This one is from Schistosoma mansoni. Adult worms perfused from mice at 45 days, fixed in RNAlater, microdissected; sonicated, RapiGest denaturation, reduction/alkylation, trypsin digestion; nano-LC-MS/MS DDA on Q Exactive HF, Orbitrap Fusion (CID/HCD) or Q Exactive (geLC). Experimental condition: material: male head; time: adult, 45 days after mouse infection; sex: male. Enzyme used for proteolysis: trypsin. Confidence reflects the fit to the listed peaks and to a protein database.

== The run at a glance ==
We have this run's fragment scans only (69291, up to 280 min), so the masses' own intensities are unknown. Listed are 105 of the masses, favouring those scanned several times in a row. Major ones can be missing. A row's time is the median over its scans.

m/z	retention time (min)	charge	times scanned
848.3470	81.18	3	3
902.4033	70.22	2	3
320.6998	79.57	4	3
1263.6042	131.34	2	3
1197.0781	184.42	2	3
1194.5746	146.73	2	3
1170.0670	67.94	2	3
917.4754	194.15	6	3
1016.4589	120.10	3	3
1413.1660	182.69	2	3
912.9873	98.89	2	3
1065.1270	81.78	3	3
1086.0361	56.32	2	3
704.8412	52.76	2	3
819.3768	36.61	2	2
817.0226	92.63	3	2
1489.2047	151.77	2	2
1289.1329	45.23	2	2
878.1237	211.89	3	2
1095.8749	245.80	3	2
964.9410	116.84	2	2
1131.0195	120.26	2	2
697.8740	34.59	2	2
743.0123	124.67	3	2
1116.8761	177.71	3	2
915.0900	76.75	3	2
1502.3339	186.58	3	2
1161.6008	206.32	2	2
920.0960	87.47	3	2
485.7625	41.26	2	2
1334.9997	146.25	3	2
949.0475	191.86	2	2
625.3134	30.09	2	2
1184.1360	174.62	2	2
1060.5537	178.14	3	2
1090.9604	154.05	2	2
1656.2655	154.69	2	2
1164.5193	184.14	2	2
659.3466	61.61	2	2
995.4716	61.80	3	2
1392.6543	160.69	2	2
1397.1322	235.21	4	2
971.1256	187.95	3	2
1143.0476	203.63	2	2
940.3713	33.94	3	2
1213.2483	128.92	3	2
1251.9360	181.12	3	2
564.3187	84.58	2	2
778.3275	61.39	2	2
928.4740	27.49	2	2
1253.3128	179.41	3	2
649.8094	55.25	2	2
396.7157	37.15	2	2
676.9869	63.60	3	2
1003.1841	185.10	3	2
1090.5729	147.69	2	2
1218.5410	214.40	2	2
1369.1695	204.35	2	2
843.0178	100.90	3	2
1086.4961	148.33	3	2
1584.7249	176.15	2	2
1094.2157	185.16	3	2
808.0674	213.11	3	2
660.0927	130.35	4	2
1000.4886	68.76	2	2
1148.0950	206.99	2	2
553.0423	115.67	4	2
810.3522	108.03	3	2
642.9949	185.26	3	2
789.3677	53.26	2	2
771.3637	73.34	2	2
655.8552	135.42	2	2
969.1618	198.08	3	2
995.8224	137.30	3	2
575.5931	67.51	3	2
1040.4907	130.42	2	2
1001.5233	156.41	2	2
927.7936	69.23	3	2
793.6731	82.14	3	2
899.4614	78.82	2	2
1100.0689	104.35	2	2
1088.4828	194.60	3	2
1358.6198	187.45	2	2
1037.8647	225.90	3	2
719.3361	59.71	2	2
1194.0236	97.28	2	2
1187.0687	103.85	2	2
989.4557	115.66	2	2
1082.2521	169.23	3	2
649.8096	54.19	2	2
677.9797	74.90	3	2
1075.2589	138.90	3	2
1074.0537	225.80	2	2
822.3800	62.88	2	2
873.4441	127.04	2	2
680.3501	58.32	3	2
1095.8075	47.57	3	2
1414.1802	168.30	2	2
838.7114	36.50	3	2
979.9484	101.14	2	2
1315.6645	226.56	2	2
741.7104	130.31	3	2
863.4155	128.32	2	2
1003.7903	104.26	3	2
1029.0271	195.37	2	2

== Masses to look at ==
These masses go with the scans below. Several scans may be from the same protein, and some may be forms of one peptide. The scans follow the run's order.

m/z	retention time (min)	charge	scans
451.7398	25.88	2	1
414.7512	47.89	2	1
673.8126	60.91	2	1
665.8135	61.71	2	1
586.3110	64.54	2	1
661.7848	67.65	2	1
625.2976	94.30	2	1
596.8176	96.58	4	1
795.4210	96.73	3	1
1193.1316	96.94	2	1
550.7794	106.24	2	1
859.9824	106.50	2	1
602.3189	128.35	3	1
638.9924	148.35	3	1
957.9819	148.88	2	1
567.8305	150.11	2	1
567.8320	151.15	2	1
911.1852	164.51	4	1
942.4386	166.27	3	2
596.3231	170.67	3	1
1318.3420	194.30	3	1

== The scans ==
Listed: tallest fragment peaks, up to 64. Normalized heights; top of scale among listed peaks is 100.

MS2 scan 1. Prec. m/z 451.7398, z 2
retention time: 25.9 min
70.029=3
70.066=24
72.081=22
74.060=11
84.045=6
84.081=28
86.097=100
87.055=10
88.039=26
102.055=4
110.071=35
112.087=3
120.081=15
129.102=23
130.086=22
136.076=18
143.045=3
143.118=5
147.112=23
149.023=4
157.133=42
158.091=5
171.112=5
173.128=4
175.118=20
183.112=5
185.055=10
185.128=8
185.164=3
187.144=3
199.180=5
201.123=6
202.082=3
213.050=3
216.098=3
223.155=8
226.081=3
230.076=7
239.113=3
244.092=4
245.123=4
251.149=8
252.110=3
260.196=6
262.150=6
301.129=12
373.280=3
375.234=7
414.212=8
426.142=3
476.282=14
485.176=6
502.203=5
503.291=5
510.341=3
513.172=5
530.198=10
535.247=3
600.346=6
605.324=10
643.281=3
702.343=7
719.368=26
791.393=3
Best match: DNYHIIK
P(correct): 0.99
Source protein: Small ribosomal subunit protein uS2 (A0A3Q0KTS6)
Peaks accounted for: 84.08 immonium K-NH3, 86.10 immonium L/I, 87.06 immonium N, 88.04 a1, 110.07 immonium H, 129.10 y1-H2O, 130.09 y1-NH3, 136.08 immonium Y, 147.11 y1, 202.08 a2, 213.05 b2-NH3, 230.08 b2, 260.20 y2, 373.28 y3, 414.21 internal-YHI, 502.20 a4, 510.34 y4, 513.17 b4-NH3, 530.20 b4, 643.28 b5

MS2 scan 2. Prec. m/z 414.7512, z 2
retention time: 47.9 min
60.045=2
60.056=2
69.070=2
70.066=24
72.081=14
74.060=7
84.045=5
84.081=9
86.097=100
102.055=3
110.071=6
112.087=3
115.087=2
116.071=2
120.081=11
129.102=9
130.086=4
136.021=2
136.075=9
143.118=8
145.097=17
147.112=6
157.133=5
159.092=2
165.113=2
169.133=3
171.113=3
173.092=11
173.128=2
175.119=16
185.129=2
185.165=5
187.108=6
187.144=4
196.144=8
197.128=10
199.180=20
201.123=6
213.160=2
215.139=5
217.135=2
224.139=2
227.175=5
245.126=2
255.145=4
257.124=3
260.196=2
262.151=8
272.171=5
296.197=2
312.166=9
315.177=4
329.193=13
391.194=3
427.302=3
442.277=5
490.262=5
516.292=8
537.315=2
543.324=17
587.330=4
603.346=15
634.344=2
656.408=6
Best match: TAITIPGR
P(correct): 0.98
Source protein: Putative pur-alpha (G4VH00)
Peaks accounted for: 70.07 immonium P, 74.06 a1, 86.10 immonium L/I, 112.09 immonium R-NH3, 145.10 a2, 157.13 internal-AI-CO, 173.09 b2, 175.12 y1, 185.13 internal-AI, 187.14 internal-IT-CO, 197.13 internal-IT-H2O, 215.14 internal-IT, 312.17 y3-NH3, 329.19 y3, 442.28 y4, 543.32 y5, 656.41 y6

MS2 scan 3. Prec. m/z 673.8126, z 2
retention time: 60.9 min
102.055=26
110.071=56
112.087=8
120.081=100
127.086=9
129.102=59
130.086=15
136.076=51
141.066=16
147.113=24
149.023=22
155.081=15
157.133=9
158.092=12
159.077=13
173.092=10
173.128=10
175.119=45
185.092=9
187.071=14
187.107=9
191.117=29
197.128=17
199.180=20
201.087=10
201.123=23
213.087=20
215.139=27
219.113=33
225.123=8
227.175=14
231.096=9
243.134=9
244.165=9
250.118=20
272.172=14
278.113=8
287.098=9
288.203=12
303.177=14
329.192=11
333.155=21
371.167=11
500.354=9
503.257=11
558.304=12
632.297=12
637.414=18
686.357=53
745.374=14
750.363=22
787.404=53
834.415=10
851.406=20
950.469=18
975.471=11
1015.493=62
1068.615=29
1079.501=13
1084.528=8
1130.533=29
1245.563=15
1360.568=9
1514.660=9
Best match: FANYTGATAM[Oxidation]AGR
P(correct): 0.99
Source protein: Small ribosomal subunit protein uS2 (A0A3Q0KTS6)
Peaks accounted for: 112.09 immonium R-NH3, 120.08 immonium F, 136.08 immonium Y, 158.09 y1-NH3, 175.12 y1, 191.12 a2, 219.11 b2, 303.18 y3, 333.16 b3, 686.36 y8-CH4SO, 787.40 y9-CH4SO, 851.41 y9, 950.47 y10-CH4SO

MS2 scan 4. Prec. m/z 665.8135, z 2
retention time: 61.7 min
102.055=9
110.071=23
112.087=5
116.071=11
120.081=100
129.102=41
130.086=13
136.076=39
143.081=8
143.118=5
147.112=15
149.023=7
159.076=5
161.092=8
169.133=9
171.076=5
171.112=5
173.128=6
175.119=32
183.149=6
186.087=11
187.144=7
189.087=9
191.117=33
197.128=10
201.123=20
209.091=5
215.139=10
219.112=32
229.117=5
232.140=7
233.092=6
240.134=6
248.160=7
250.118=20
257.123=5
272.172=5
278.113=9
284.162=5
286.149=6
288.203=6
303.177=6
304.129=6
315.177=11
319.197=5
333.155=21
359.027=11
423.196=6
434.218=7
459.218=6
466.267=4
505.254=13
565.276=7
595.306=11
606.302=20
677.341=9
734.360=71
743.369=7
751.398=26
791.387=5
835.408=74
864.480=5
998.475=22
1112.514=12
Compared with scan 3, the neutral mass is about 16.00 Da lighter. Shared peaks include that scan's b2, b3, y1 and y3. Moved by the same mass: that scan's y9 to 835.41.
Best match: FANYTGATAMAGR
P(correct): 0.99
Source protein: Small ribosomal subunit protein uS2 (A0A3Q0KTS6)
Peaks accounted for: 112.09 immonium R-NH3, 120.08 immonium F, 136.08 immonium Y, 159.08 internal-TG, 175.12 y1, 186.09 internal-AN, 191.12 a2, 219.11 b2, 232.14 y2, 250.12 internal-NY-CO, 278.11 internal-NY, 286.15 y3-NH3, 303.18 y3, 333.16 b3, 434.22 y4, 505.25 y5, 606.30 y6, 677.34 y7, 734.36 y8, 835.41 y9, 998.48 y10, 1112.51 y11

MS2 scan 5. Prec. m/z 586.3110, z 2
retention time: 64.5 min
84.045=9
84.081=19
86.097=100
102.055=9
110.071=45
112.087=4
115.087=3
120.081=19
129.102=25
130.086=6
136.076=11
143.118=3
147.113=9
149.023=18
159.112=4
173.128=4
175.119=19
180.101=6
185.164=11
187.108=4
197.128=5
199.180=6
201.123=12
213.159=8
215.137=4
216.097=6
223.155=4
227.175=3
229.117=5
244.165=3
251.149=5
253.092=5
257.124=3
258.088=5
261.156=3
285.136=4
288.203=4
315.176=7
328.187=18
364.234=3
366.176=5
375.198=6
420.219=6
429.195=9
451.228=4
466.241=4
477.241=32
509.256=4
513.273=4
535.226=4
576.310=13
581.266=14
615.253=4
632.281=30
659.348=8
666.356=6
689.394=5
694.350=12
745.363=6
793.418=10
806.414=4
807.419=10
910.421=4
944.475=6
Best match: VDIVIPC[Carbamidomethyl]NNK
P(correct): 0.99
Source protein: Small ribosomal subunit protein uS2 (A0A3Q0KTS6)
Peaks accounted for: 84.08 immonium K-NH3, 86.10 immonium L/I, 129.10 y1-H2O, 130.09 y1-NH3, 147.11 y1, 187.11 a2, 261.16 y2, 328.19 b3, 375.20 y3, 535.23 y4, 615.25 y5-NH3, 632.28 y5, 745.36 y6

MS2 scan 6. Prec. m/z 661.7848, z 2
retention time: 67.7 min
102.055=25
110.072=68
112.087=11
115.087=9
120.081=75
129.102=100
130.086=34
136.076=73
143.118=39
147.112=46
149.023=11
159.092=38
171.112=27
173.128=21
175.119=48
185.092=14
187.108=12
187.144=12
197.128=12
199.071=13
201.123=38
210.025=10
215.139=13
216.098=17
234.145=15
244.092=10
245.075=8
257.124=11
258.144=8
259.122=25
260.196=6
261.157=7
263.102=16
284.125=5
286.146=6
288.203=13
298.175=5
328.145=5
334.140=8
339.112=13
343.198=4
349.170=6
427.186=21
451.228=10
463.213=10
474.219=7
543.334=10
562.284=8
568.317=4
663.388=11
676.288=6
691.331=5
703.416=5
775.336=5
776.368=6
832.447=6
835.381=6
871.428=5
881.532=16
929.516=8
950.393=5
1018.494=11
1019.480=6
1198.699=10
Best match: WWDGSEVNDSK
P(correct): 0.99
Source protein: Putative pur-alpha (G4VH00)
Peaks accounted for: 102.06 immonium E, 129.10 y1-H2O, 130.09 y1-NH3, 147.11 y1, 159.09 immonium W, 234.15 y2, 349.17 y3, 463.21 y4, 562.28 y5, 691.33 y6, 835.38 y8, 950.39 y9

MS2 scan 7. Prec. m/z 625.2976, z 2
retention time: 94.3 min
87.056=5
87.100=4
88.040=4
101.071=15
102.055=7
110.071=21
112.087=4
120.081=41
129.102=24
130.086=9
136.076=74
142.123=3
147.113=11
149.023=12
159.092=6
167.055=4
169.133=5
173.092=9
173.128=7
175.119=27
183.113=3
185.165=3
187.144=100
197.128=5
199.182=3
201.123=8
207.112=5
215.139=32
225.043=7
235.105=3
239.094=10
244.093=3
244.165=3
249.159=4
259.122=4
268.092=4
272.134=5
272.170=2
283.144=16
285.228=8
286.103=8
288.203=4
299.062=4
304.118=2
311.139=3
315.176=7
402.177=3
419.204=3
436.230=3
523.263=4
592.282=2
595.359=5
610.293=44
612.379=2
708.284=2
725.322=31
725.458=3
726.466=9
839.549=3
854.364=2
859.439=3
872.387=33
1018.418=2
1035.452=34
Best match: TLYFDSSFNR
P(correct): 0.99
Source protein: Putative pur-alpha (G4VH00)
Peaks accounted for: 87.06 immonium N, 88.04 immonium D, 112.09 immonium R-NH3, 120.08 immonium F, 136.08 immonium Y, 175.12 y1, 187.14 a2, 197.13 b2-H2O, 207.11 internal-SF-CO, 215.14 b2, 235.11 internal-SF, 272.13 y2-NH3, 283.14 internal-YF-CO, 311.14 internal-YF, 419.20 y3-NH3, 436.23 y3, 523.26 y4, 592.28 y5-H2O, 610.29 y5, 725.32 y6, 872.39 y7, 1018.42 y8-NH3, 1035.45 y8

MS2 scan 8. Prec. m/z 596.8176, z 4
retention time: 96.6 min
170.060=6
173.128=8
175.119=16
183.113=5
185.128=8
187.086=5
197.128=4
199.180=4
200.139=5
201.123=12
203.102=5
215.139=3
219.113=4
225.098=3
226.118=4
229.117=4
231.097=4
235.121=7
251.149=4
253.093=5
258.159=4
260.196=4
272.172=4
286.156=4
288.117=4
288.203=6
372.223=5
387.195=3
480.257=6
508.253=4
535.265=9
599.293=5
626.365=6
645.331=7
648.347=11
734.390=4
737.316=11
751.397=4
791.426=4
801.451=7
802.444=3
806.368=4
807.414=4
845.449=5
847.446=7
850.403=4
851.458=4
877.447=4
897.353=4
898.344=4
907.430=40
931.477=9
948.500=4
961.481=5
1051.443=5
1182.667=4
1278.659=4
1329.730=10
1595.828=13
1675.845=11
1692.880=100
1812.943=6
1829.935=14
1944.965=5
Best match: AIAAIDHPSNVYAIGSRPFTQR
P(correct): 0.90
Source protein: Small ribosomal subunit protein uS2 (A0A3Q0KTS6)
Peaks accounted for: 175.12 y1, 185.13 b2, 201.12 internal-ID-CO, 225.10 internal-DH-CO, 229.12 internal-ID, 235.12 internal-HP, 253.09 internal-DH, 387.20 y3-NH3, 648.35 y5, 931.48 y8-NH3, 948.50 y8, 1278.66 y11-NH3, 1595.83 y14, 1675.85 y15-NH3, 1692.88 y15, 1829.94 y16, 1944.97 y17

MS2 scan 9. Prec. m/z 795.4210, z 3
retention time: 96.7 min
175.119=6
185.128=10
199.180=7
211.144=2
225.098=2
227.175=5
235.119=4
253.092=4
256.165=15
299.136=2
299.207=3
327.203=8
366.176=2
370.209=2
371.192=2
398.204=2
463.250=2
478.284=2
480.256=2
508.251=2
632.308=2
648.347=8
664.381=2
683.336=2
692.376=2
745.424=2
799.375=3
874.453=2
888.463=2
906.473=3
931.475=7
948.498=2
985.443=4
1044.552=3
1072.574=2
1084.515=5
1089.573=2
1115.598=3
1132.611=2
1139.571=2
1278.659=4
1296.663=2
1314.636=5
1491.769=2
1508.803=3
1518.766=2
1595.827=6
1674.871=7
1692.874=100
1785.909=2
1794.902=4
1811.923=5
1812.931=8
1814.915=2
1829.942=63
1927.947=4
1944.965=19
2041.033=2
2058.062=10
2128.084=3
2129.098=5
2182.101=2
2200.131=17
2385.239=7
Same neutral mass as scan 8, in a different charge state and at about the same time. Shared peaks include that scan's b2, y1, y5, y8, y14, y15, y16 and y17.
Best match: AIAAIDHPSNVYAIGSRPFTQR
P(correct): 0.99
Source protein: Small ribosomal subunit protein uS2 (A0A3Q0KTS6)
Peaks accounted for: 175.12 y1, 185.13 b2, 225.10 internal-DH-CO, 235.12 internal-HP, 253.09 internal-DH, 256.17 b3, 299.14 internal-PSN, 299.21 a4, 327.20 b4, 366.18 internal-IDH, 371.19 internal-AAID, 398.20 internal-PSNV, 648.35 y5, 664.38 a7, 692.38 b7, 874.45 y7-NH3, 906.47 y16-H2O++, 931.48 y8-NH3, 948.50 y8, 1044.55 y9-NH3, 1089.57 b11, 1115.60 y10-NH3, 1132.61 y10, 1278.66 y11-NH3, 1491.77 y13-NH3, 1508.80 y13, 1595.83 y14, 1674.87 y15-H2O, 1692.87 y15, 1811.92 y16-H2O, 1812.93 y16-NH3, 1829.94 y16, 1927.95 y17-NH3, 1944.97 y17, 2041.03 y18-NH3, 2058.06 y18, 2129.10 y19, 2182.10 y20-H2O, 2200.13 y20

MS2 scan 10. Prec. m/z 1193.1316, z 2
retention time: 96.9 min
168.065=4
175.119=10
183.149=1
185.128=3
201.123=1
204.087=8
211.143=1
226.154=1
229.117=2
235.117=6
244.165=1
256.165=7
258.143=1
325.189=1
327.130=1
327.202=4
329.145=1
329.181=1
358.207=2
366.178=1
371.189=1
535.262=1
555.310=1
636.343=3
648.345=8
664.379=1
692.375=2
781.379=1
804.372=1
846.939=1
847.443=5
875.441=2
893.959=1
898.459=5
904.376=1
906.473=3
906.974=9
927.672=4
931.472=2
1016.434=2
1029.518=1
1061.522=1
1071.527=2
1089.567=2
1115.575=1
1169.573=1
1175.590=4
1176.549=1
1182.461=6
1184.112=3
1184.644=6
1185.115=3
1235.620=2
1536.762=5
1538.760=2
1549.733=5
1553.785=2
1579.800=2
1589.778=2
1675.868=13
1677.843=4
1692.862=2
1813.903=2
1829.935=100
Best match: AIAAIDHPSNVYAIGSRPFTQR isolated at M+1
P(correct): 0.90
Source protein: Small ribosomal subunit protein uS2 (A0A3Q0KTS6)
Peaks accounted for: 175.12 y1, 185.13 b2, 201.12 internal-ID-CO, 229.12 internal-ID, 235.12 internal-HP, 256.17 b3, 258.14 internal-IGS, 327.20 b4, 329.18 internal-AIGS, 366.18 internal-IDH, 371.19 internal-AAID, 555.31 b6, 648.35 y5, 664.38 a7, 692.38 b7, 846.94 y15++, 847.44 y15++ isotope, 906.47 y16-H2O++, 906.97 y16-H2O++ isotope, 931.47 y8-NH3, 1029.52 y18++, 1089.57 b11, 1184.11 p-NH3++, 1675.87 y15-NH3, 1692.86 y15, 1829.94 y16

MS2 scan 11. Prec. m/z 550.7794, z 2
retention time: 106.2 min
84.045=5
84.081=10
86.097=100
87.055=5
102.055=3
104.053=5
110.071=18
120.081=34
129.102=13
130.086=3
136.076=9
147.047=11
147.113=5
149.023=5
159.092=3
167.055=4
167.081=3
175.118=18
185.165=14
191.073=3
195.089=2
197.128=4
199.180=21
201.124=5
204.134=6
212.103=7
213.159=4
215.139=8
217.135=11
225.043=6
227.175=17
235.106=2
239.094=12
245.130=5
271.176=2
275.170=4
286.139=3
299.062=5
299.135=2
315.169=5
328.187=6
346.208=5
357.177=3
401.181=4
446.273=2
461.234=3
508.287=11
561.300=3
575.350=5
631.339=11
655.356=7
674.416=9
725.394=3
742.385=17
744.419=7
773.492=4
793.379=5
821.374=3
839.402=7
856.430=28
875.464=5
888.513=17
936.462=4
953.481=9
Best match: FPNSFSFVR
P(correct): 0.99
Source protein: (Dihydro)ceramide Synthase (LAG1) (A0A3Q0KKF1)
Peaks accounted for: 87.06 immonium N, 120.08 immonium F, 175.12 y1, 217.14 a2, 245.13 b2, 299.14 internal-PNS, 508.29 y4, 655.36 y5, 742.39 y6, 839.40 y7-NH3, 856.43 y7, 936.46 y8-NH3, 953.48 y8
Probably mixed in: ILMIGLDAAGK, charge 2, m/z 551.32; its peaks: 147.11 y1, 204.13 y2, 227.18 b2, 275.17 y3, 346.21 y4, 461.23 y5, 631.34 y7, 744.42 y8, 875.46 y9

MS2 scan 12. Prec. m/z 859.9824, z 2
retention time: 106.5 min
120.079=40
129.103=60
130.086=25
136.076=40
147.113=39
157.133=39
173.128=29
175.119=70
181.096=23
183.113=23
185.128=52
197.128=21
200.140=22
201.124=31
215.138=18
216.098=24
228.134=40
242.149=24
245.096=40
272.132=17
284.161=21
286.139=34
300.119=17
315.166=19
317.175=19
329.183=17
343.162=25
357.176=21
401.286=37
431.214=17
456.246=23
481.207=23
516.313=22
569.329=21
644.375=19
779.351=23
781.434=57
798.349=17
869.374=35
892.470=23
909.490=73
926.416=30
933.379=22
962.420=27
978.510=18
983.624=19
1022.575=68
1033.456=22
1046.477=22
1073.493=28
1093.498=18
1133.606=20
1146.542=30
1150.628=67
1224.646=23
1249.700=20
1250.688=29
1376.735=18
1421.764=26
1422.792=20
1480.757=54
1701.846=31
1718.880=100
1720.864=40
Best match: IALGDVQIQHQDLIR
P(correct): 0.99
Source protein: Large ribosomal subunit protein bL19m (A0A5K4F2G0)
Peaks accounted for: 157.13 a2, 175.12 y1, 185.13 b2, 242.15 internal-ALG, 286.14 internal-LGD, 343.16 internal-DVQ, 357.18 internal-QDL, 401.29 y3, 456.25 internal-DVQI, 516.31 y4, 569.33 b6, 644.38 y5, 781.43 y6, 892.47 y7-NH3, 909.49 y7, 1022.58 y8, 1133.61 y9-NH3, 1150.63 y9, 1249.70 y10

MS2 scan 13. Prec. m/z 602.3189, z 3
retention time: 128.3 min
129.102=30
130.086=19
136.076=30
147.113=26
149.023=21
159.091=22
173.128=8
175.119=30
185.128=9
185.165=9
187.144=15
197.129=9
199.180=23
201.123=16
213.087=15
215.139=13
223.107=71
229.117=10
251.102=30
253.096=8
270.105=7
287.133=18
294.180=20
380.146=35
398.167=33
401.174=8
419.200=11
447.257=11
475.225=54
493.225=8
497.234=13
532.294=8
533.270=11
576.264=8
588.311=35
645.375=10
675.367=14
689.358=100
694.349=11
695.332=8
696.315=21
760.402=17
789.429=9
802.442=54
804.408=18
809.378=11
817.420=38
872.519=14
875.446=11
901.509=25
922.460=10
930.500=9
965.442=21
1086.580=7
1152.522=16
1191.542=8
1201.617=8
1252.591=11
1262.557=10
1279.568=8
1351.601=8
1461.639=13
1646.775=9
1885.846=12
Best match: FRDIIN[Deamidated]GLAEDLSNVK
P(correct): 0.99
Source protein: Putative pur-alpha (G4VH00)
Peaks accounted for: 129.10 y1-H2O, 130.09 y1-NH3, 147.11 y1, 419.20 b3, 447.26 y4, 532.29 b4, 645.38 b5, 675.37 y6, 760.40 b6, 789.43 a7, 804.41 y7, 817.42 b7, 875.45 y8, 930.50 b8

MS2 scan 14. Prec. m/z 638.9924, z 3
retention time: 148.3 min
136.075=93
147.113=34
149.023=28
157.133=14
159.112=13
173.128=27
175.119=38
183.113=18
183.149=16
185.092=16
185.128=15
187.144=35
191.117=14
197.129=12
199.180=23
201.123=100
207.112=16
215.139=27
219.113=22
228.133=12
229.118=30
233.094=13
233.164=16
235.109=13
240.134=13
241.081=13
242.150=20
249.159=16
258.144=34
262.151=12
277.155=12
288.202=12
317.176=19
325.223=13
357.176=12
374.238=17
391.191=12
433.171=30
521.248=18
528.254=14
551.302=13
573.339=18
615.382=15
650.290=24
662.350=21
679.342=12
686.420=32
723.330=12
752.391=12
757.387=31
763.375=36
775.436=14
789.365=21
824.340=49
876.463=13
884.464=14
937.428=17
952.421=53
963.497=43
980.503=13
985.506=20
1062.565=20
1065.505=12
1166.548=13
Best match: DIQEEEDLASVALQVQK
P(correct): 0.90
Source protein: Putative pur-alpha (G4VH00)
Peaks accounted for: 147.11 y1, 201.12 a2, 229.12 b2, 258.14 y2-NH3, 357.18 b3, 374.24 y3, 615.38 y5, 686.42 y6

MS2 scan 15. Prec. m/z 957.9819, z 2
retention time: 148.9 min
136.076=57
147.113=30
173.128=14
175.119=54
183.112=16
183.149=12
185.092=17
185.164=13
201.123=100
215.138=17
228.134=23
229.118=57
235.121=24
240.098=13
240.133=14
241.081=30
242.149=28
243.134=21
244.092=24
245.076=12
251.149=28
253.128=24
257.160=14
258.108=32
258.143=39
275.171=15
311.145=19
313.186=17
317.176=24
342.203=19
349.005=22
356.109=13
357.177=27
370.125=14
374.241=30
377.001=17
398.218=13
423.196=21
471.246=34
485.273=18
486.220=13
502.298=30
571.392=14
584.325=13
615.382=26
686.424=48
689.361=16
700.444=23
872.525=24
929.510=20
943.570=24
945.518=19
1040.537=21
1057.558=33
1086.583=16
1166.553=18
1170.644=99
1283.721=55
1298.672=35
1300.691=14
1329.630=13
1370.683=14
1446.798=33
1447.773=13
Same neutral mass as scan 14, at another charge. Recurring here: that scan's b2, b3, y1, y3, y5 and y6.
Best match: DIQEEEDLASVALQVQK
P(correct): 0.99
Source protein: Putative pur-alpha (G4VH00)
Peaks accounted for: 147.11 y1, 201.12 a2, 229.12 b2, 257.16 y2-H2O, 258.14 y2-NH3, 275.17 y2, 313.19 internal-ALQ, 357.18 b3, 374.24 y3, 485.27 y4-NH3, 486.22 b4, 502.30 y4, 615.38 y5, 686.42 y6, 872.53 y8, 943.57 y9

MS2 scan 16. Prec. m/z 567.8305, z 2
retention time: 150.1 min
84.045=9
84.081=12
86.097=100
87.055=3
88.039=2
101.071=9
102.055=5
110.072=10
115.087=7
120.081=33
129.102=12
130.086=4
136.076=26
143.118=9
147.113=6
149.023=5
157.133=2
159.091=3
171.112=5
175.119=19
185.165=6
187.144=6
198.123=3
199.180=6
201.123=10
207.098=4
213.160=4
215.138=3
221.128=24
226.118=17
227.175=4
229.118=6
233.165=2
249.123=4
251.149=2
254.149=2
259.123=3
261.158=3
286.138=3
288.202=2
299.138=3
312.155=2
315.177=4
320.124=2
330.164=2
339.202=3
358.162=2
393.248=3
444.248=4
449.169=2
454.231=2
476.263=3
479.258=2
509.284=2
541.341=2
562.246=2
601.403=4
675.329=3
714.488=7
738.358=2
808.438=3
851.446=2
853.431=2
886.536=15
Best match: TFGDLSLLIR
P(correct): 0.99
Source protein: Small ribosomal subunit protein mS29 (G4VB00)
Peaks accounted for: 86.10 immonium L/I, 88.04 immonium D, 120.08 immonium F, 175.12 y1, 199.18 internal-LL-CO, 201.12 internal-LS, 221.13 a2, 227.18 internal-LL, 229.12 internal-DL, 249.12 b2, 286.14 internal-GDL, 288.20 y2, 320.12 internal-FGD, 601.40 y5, 714.49 y6, 886.54 y8

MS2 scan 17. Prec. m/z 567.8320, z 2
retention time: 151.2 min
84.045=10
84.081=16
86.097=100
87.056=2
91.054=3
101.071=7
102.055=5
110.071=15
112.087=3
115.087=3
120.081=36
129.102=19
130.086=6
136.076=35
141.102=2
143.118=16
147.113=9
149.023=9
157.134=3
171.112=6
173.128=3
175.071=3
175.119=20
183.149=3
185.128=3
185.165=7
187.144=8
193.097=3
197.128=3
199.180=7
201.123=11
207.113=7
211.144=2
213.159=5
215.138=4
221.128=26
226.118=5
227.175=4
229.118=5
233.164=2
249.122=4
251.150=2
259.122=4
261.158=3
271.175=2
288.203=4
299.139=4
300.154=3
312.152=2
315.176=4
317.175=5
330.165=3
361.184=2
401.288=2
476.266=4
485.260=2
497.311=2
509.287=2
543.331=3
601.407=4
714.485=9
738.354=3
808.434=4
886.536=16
The same precursor as scan 16. Recurring here: that scan's b2, y1, y2, y5, y6 and y8.
Best match: TFGDLSLLIR
P(correct): 0.99
Source protein: Small ribosomal subunit protein mS29 (G4VB00)
Peaks accounted for: 86.10 immonium L/I, 112.09 immonium R-NH3, 120.08 immonium F, 173.13 internal-LS-CO, 175.12 y1, 199.18 internal-LL-CO, 201.12 internal-LS, 221.13 a2, 227.18 internal-LL, 229.12 internal-DL, 249.12 b2, 271.18 y2-NH3, 288.20 y2, 401.29 y3, 601.41 y5, 714.49 y6, 886.54 y8

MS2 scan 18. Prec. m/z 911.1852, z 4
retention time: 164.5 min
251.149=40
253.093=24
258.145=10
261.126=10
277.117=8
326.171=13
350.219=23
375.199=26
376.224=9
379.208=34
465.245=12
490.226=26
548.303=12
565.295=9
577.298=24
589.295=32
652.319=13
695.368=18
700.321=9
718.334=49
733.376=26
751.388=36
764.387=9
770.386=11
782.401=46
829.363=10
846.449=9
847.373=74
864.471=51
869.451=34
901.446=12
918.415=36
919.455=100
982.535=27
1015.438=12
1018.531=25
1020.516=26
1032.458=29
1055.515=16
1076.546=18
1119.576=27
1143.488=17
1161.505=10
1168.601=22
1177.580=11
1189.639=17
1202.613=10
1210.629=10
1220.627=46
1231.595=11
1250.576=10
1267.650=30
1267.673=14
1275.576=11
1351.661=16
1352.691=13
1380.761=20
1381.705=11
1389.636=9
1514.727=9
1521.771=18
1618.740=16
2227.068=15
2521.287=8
Best match: LHQWSVLPDLFLYRDPNEEEQNAEEVDEAR
P(correct): 0.99
Source protein: Small ribosomal subunit protein uS2 (A0A3Q0KTS6)
Peaks accounted for: 251.15 b2, 326.17 internal-LPD, 375.20 y3, 379.21 b3, 490.23 y4, 589.30 y5, 652.32 b5, 700.32 y6-H2O, 718.33 y6, 733.38 b6-H2O, 751.39 b6, 829.36 y7-H2O, 847.37 y7, 864.47 b7, 918.42 y8, 1015.44 y17++, 1032.46 y9, 1076.55 b9, 1143.49 y10-NH3, 1189.64 b10, 1389.64 y23++

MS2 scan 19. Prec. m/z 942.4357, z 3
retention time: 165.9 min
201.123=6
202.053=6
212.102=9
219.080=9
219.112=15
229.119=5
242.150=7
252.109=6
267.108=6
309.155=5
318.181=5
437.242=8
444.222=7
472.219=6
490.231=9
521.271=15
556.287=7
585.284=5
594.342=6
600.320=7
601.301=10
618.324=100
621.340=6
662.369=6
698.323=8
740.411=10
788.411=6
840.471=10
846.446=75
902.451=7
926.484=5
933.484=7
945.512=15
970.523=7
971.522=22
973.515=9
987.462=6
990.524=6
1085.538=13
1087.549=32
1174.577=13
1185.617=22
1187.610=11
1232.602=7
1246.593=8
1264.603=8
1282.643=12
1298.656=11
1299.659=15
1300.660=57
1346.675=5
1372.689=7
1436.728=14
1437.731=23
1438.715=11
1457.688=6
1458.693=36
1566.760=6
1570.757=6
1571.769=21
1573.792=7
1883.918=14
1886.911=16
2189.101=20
Best match: not identified
Part of the spectrum fits: FAVEHNVDMVFASFIR, charge 2, m/z 941.47; its peaks: 219.11 b2, 318.18 b3, 698.32 b6, 740.41 y6, 970.52 y8, 1085.54 y9, 1298.66 y11

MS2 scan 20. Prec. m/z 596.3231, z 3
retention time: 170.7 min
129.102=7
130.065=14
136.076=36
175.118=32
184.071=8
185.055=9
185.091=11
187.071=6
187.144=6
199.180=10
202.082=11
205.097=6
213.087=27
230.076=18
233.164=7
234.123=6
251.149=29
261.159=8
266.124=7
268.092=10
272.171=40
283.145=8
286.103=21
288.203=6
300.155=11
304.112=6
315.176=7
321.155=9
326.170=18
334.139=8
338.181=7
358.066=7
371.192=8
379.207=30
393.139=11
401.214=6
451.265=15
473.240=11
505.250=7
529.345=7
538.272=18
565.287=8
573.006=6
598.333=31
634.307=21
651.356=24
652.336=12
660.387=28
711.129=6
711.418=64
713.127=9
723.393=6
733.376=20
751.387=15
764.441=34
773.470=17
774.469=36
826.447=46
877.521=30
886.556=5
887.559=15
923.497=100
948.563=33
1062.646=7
Against scan 18, this peptide measures about 1854.76 Da lighter. Shared peaks include that scan's b2, b3 and b6.
Best match: LHQWSVLPDLFLYR
P(correct): 0.99
Source protein: Small ribosomal subunit protein uS2 (A0A3Q0KTS6)
Peaks accounted for: 136.08 immonium Y, 175.12 y1, 185.09 internal-PD-CO, 213.09 internal-PD, 233.16 internal-LF-CO, 251.15 b2, 261.16 internal-LF, 266.12 internal-HQ, 283.15 b4++, 321.16 y2-NH3, 326.17 internal-LPD, 338.18 y2, 379.21 b3, 451.27 y3, 473.24 internal-PDLF, 565.29 b4, 598.33 y4, 634.31 b5-H2O, 711.42 y5, 723.39 a6, 733.38 b6-H2O, 751.39 b6, 826.45 y6, 923.50 y7
Probably mixed in: NDYFGELALILHEPR, charge 3, m/z 596.31; its peaks: 230.08 b2, 272.17 y2, 393.14 b3, 401.21 y3, 538.27 y4, 651.36 y5, 764.44 y6, 877.52 y7, 948.56 y8

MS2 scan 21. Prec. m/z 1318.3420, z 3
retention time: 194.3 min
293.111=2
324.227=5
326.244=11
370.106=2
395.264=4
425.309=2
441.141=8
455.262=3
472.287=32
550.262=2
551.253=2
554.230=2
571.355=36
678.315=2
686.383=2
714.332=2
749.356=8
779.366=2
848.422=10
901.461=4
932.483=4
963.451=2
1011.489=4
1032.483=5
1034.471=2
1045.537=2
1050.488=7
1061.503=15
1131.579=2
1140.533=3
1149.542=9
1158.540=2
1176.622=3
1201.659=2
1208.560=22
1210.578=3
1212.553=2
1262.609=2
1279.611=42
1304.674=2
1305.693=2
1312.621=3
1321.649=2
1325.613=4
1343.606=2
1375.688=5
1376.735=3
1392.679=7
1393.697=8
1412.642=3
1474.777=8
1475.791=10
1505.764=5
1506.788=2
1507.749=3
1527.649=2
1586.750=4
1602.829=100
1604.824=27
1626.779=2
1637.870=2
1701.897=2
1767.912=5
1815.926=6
Best match: LLVVSDPLSDHQAVYEANSVNVPLIAFC[Carbamidomethyl]NTDVPLSR
P(correct): 0.99
Source protein: Small ribosomal subunit protein uS2 (A0A3Q0KTS6)
Peaks accounted for: 293.11 internal-YE, 324.23 internal-PLI, 326.24 b3, 395.26 internal-PLIA, 425.31 b4, 455.26 y4-NH3, 472.29 y4, 550.26 internal-PLSDH, 571.36 y5, 678.32 internal-PLSDHQ, 686.38 y6, 901.46 y8, 1011.49 b19-NH3++, 1061.50 y9, 1176.62 b11, 1208.56 y10, 1279.61 y11, 1304.67 b12, 1375.69 y12-NH3, 1392.68 y12, 1474.78 b14, 1475.79 b14 isotope, 1505.76 y13, 1602.83 y14, 1637.87 b15, 1701.90 y15, 1815.93 y16

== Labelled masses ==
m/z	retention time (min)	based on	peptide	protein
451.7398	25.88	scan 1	DNYHIIK	Small ribosomal subunit protein uS2 (A0A3Q0KTS6)
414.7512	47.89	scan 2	TAITIPGR	Putative pur-alpha (G4VH00)
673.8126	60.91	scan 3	FANYTGATAM[Oxidation]AGR	Small ribosomal subunit protein uS2 (A0A3Q0KTS6)
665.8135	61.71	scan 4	FANYTGATAMAGR	Small ribosomal subunit protein uS2 (A0A3Q0KTS6)
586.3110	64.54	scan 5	VDIVIPC[Carbamidomethyl]NNK	Small ribosomal subunit protein uS2 (A0A3Q0KTS6)
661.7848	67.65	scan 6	WWDGSEVNDSK	Putative pur-alpha (G4VH00)
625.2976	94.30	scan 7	TLYFDSSFNR	Putative pur-alpha (G4VH00)
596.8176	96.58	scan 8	AIAAIDHPSNVYAIGSRPFTQR	Small ribosomal subunit protein uS2 (A0A3Q0KTS6)
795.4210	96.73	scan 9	AIAAIDHPSNVYAIGSRPFTQR	Small ribosomal subunit protein uS2 (A0A3Q0KTS6)
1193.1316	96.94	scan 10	AIAAIDHPSNVYAIGSRPFTQR isolated at M+1	Small ribosomal subunit protein uS2 (A0A3Q0KTS6)
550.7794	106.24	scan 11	FPNSFSFVR	(Dihydro)ceramide Synthase (LAG1) (A0A3Q0KKF1)
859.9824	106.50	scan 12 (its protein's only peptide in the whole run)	IALGDVQIQHQDLIR	Large ribosomal subunit protein bL19m (A0A5K4F2G0) (rests on one peptide)
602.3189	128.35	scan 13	FRDIIN[Deamidated]GLAEDLSNVK	Putative pur-alpha (G4VH00)
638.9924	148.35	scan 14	DIQEEEDLASVALQVQK	Putative pur-alpha (G4VH00)
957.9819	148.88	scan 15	DIQEEEDLASVALQVQK	Putative pur-alpha (G4VH00)
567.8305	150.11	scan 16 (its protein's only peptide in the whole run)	TFGDLSLLIR	Small ribosomal subunit protein mS29 (G4VB00) (rests on one peptide)
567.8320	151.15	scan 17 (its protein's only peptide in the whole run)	TFGDLSLLIR	Small ribosomal subunit protein mS29 (G4VB00) (rests on one peptide)
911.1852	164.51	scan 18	LHQWSVLPDLFLYRDPNEEEQNAEEVDEAR	Small ribosomal subunit protein uS2 (A0A3Q0KTS6)
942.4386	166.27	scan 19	not assigned	-
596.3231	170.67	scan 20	LHQWSVLPDLFLYR	Small ribosomal subunit protein uS2 (A0A3Q0KTS6)
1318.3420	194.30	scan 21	LLVVSDPLSDHQAVYEANSVNVPLIAFC[Carbamidomethyl]NTDVPLSR	Small ribosomal subunit protein uS2 (A0A3Q0KTS6)

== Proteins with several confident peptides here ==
- Scans 1, 3, 4, 5, 8, 9, 10, 18, 20 and 21: 7 peptides of Small ribosomal subunit protein uS2 (A0A3Q0KTS6). These scans cover residues 44-50, 64-85, 90-102, 121-166 and 192-221 of its 279 residues.
- Scans 2, 6, 7, 13, 14 and 15: 5 peptides of Putative pur-alpha (G4VH00). These scans cover residues 30-46, 186-196, 212-221, 237-244 and 249-264 of its 297 residues.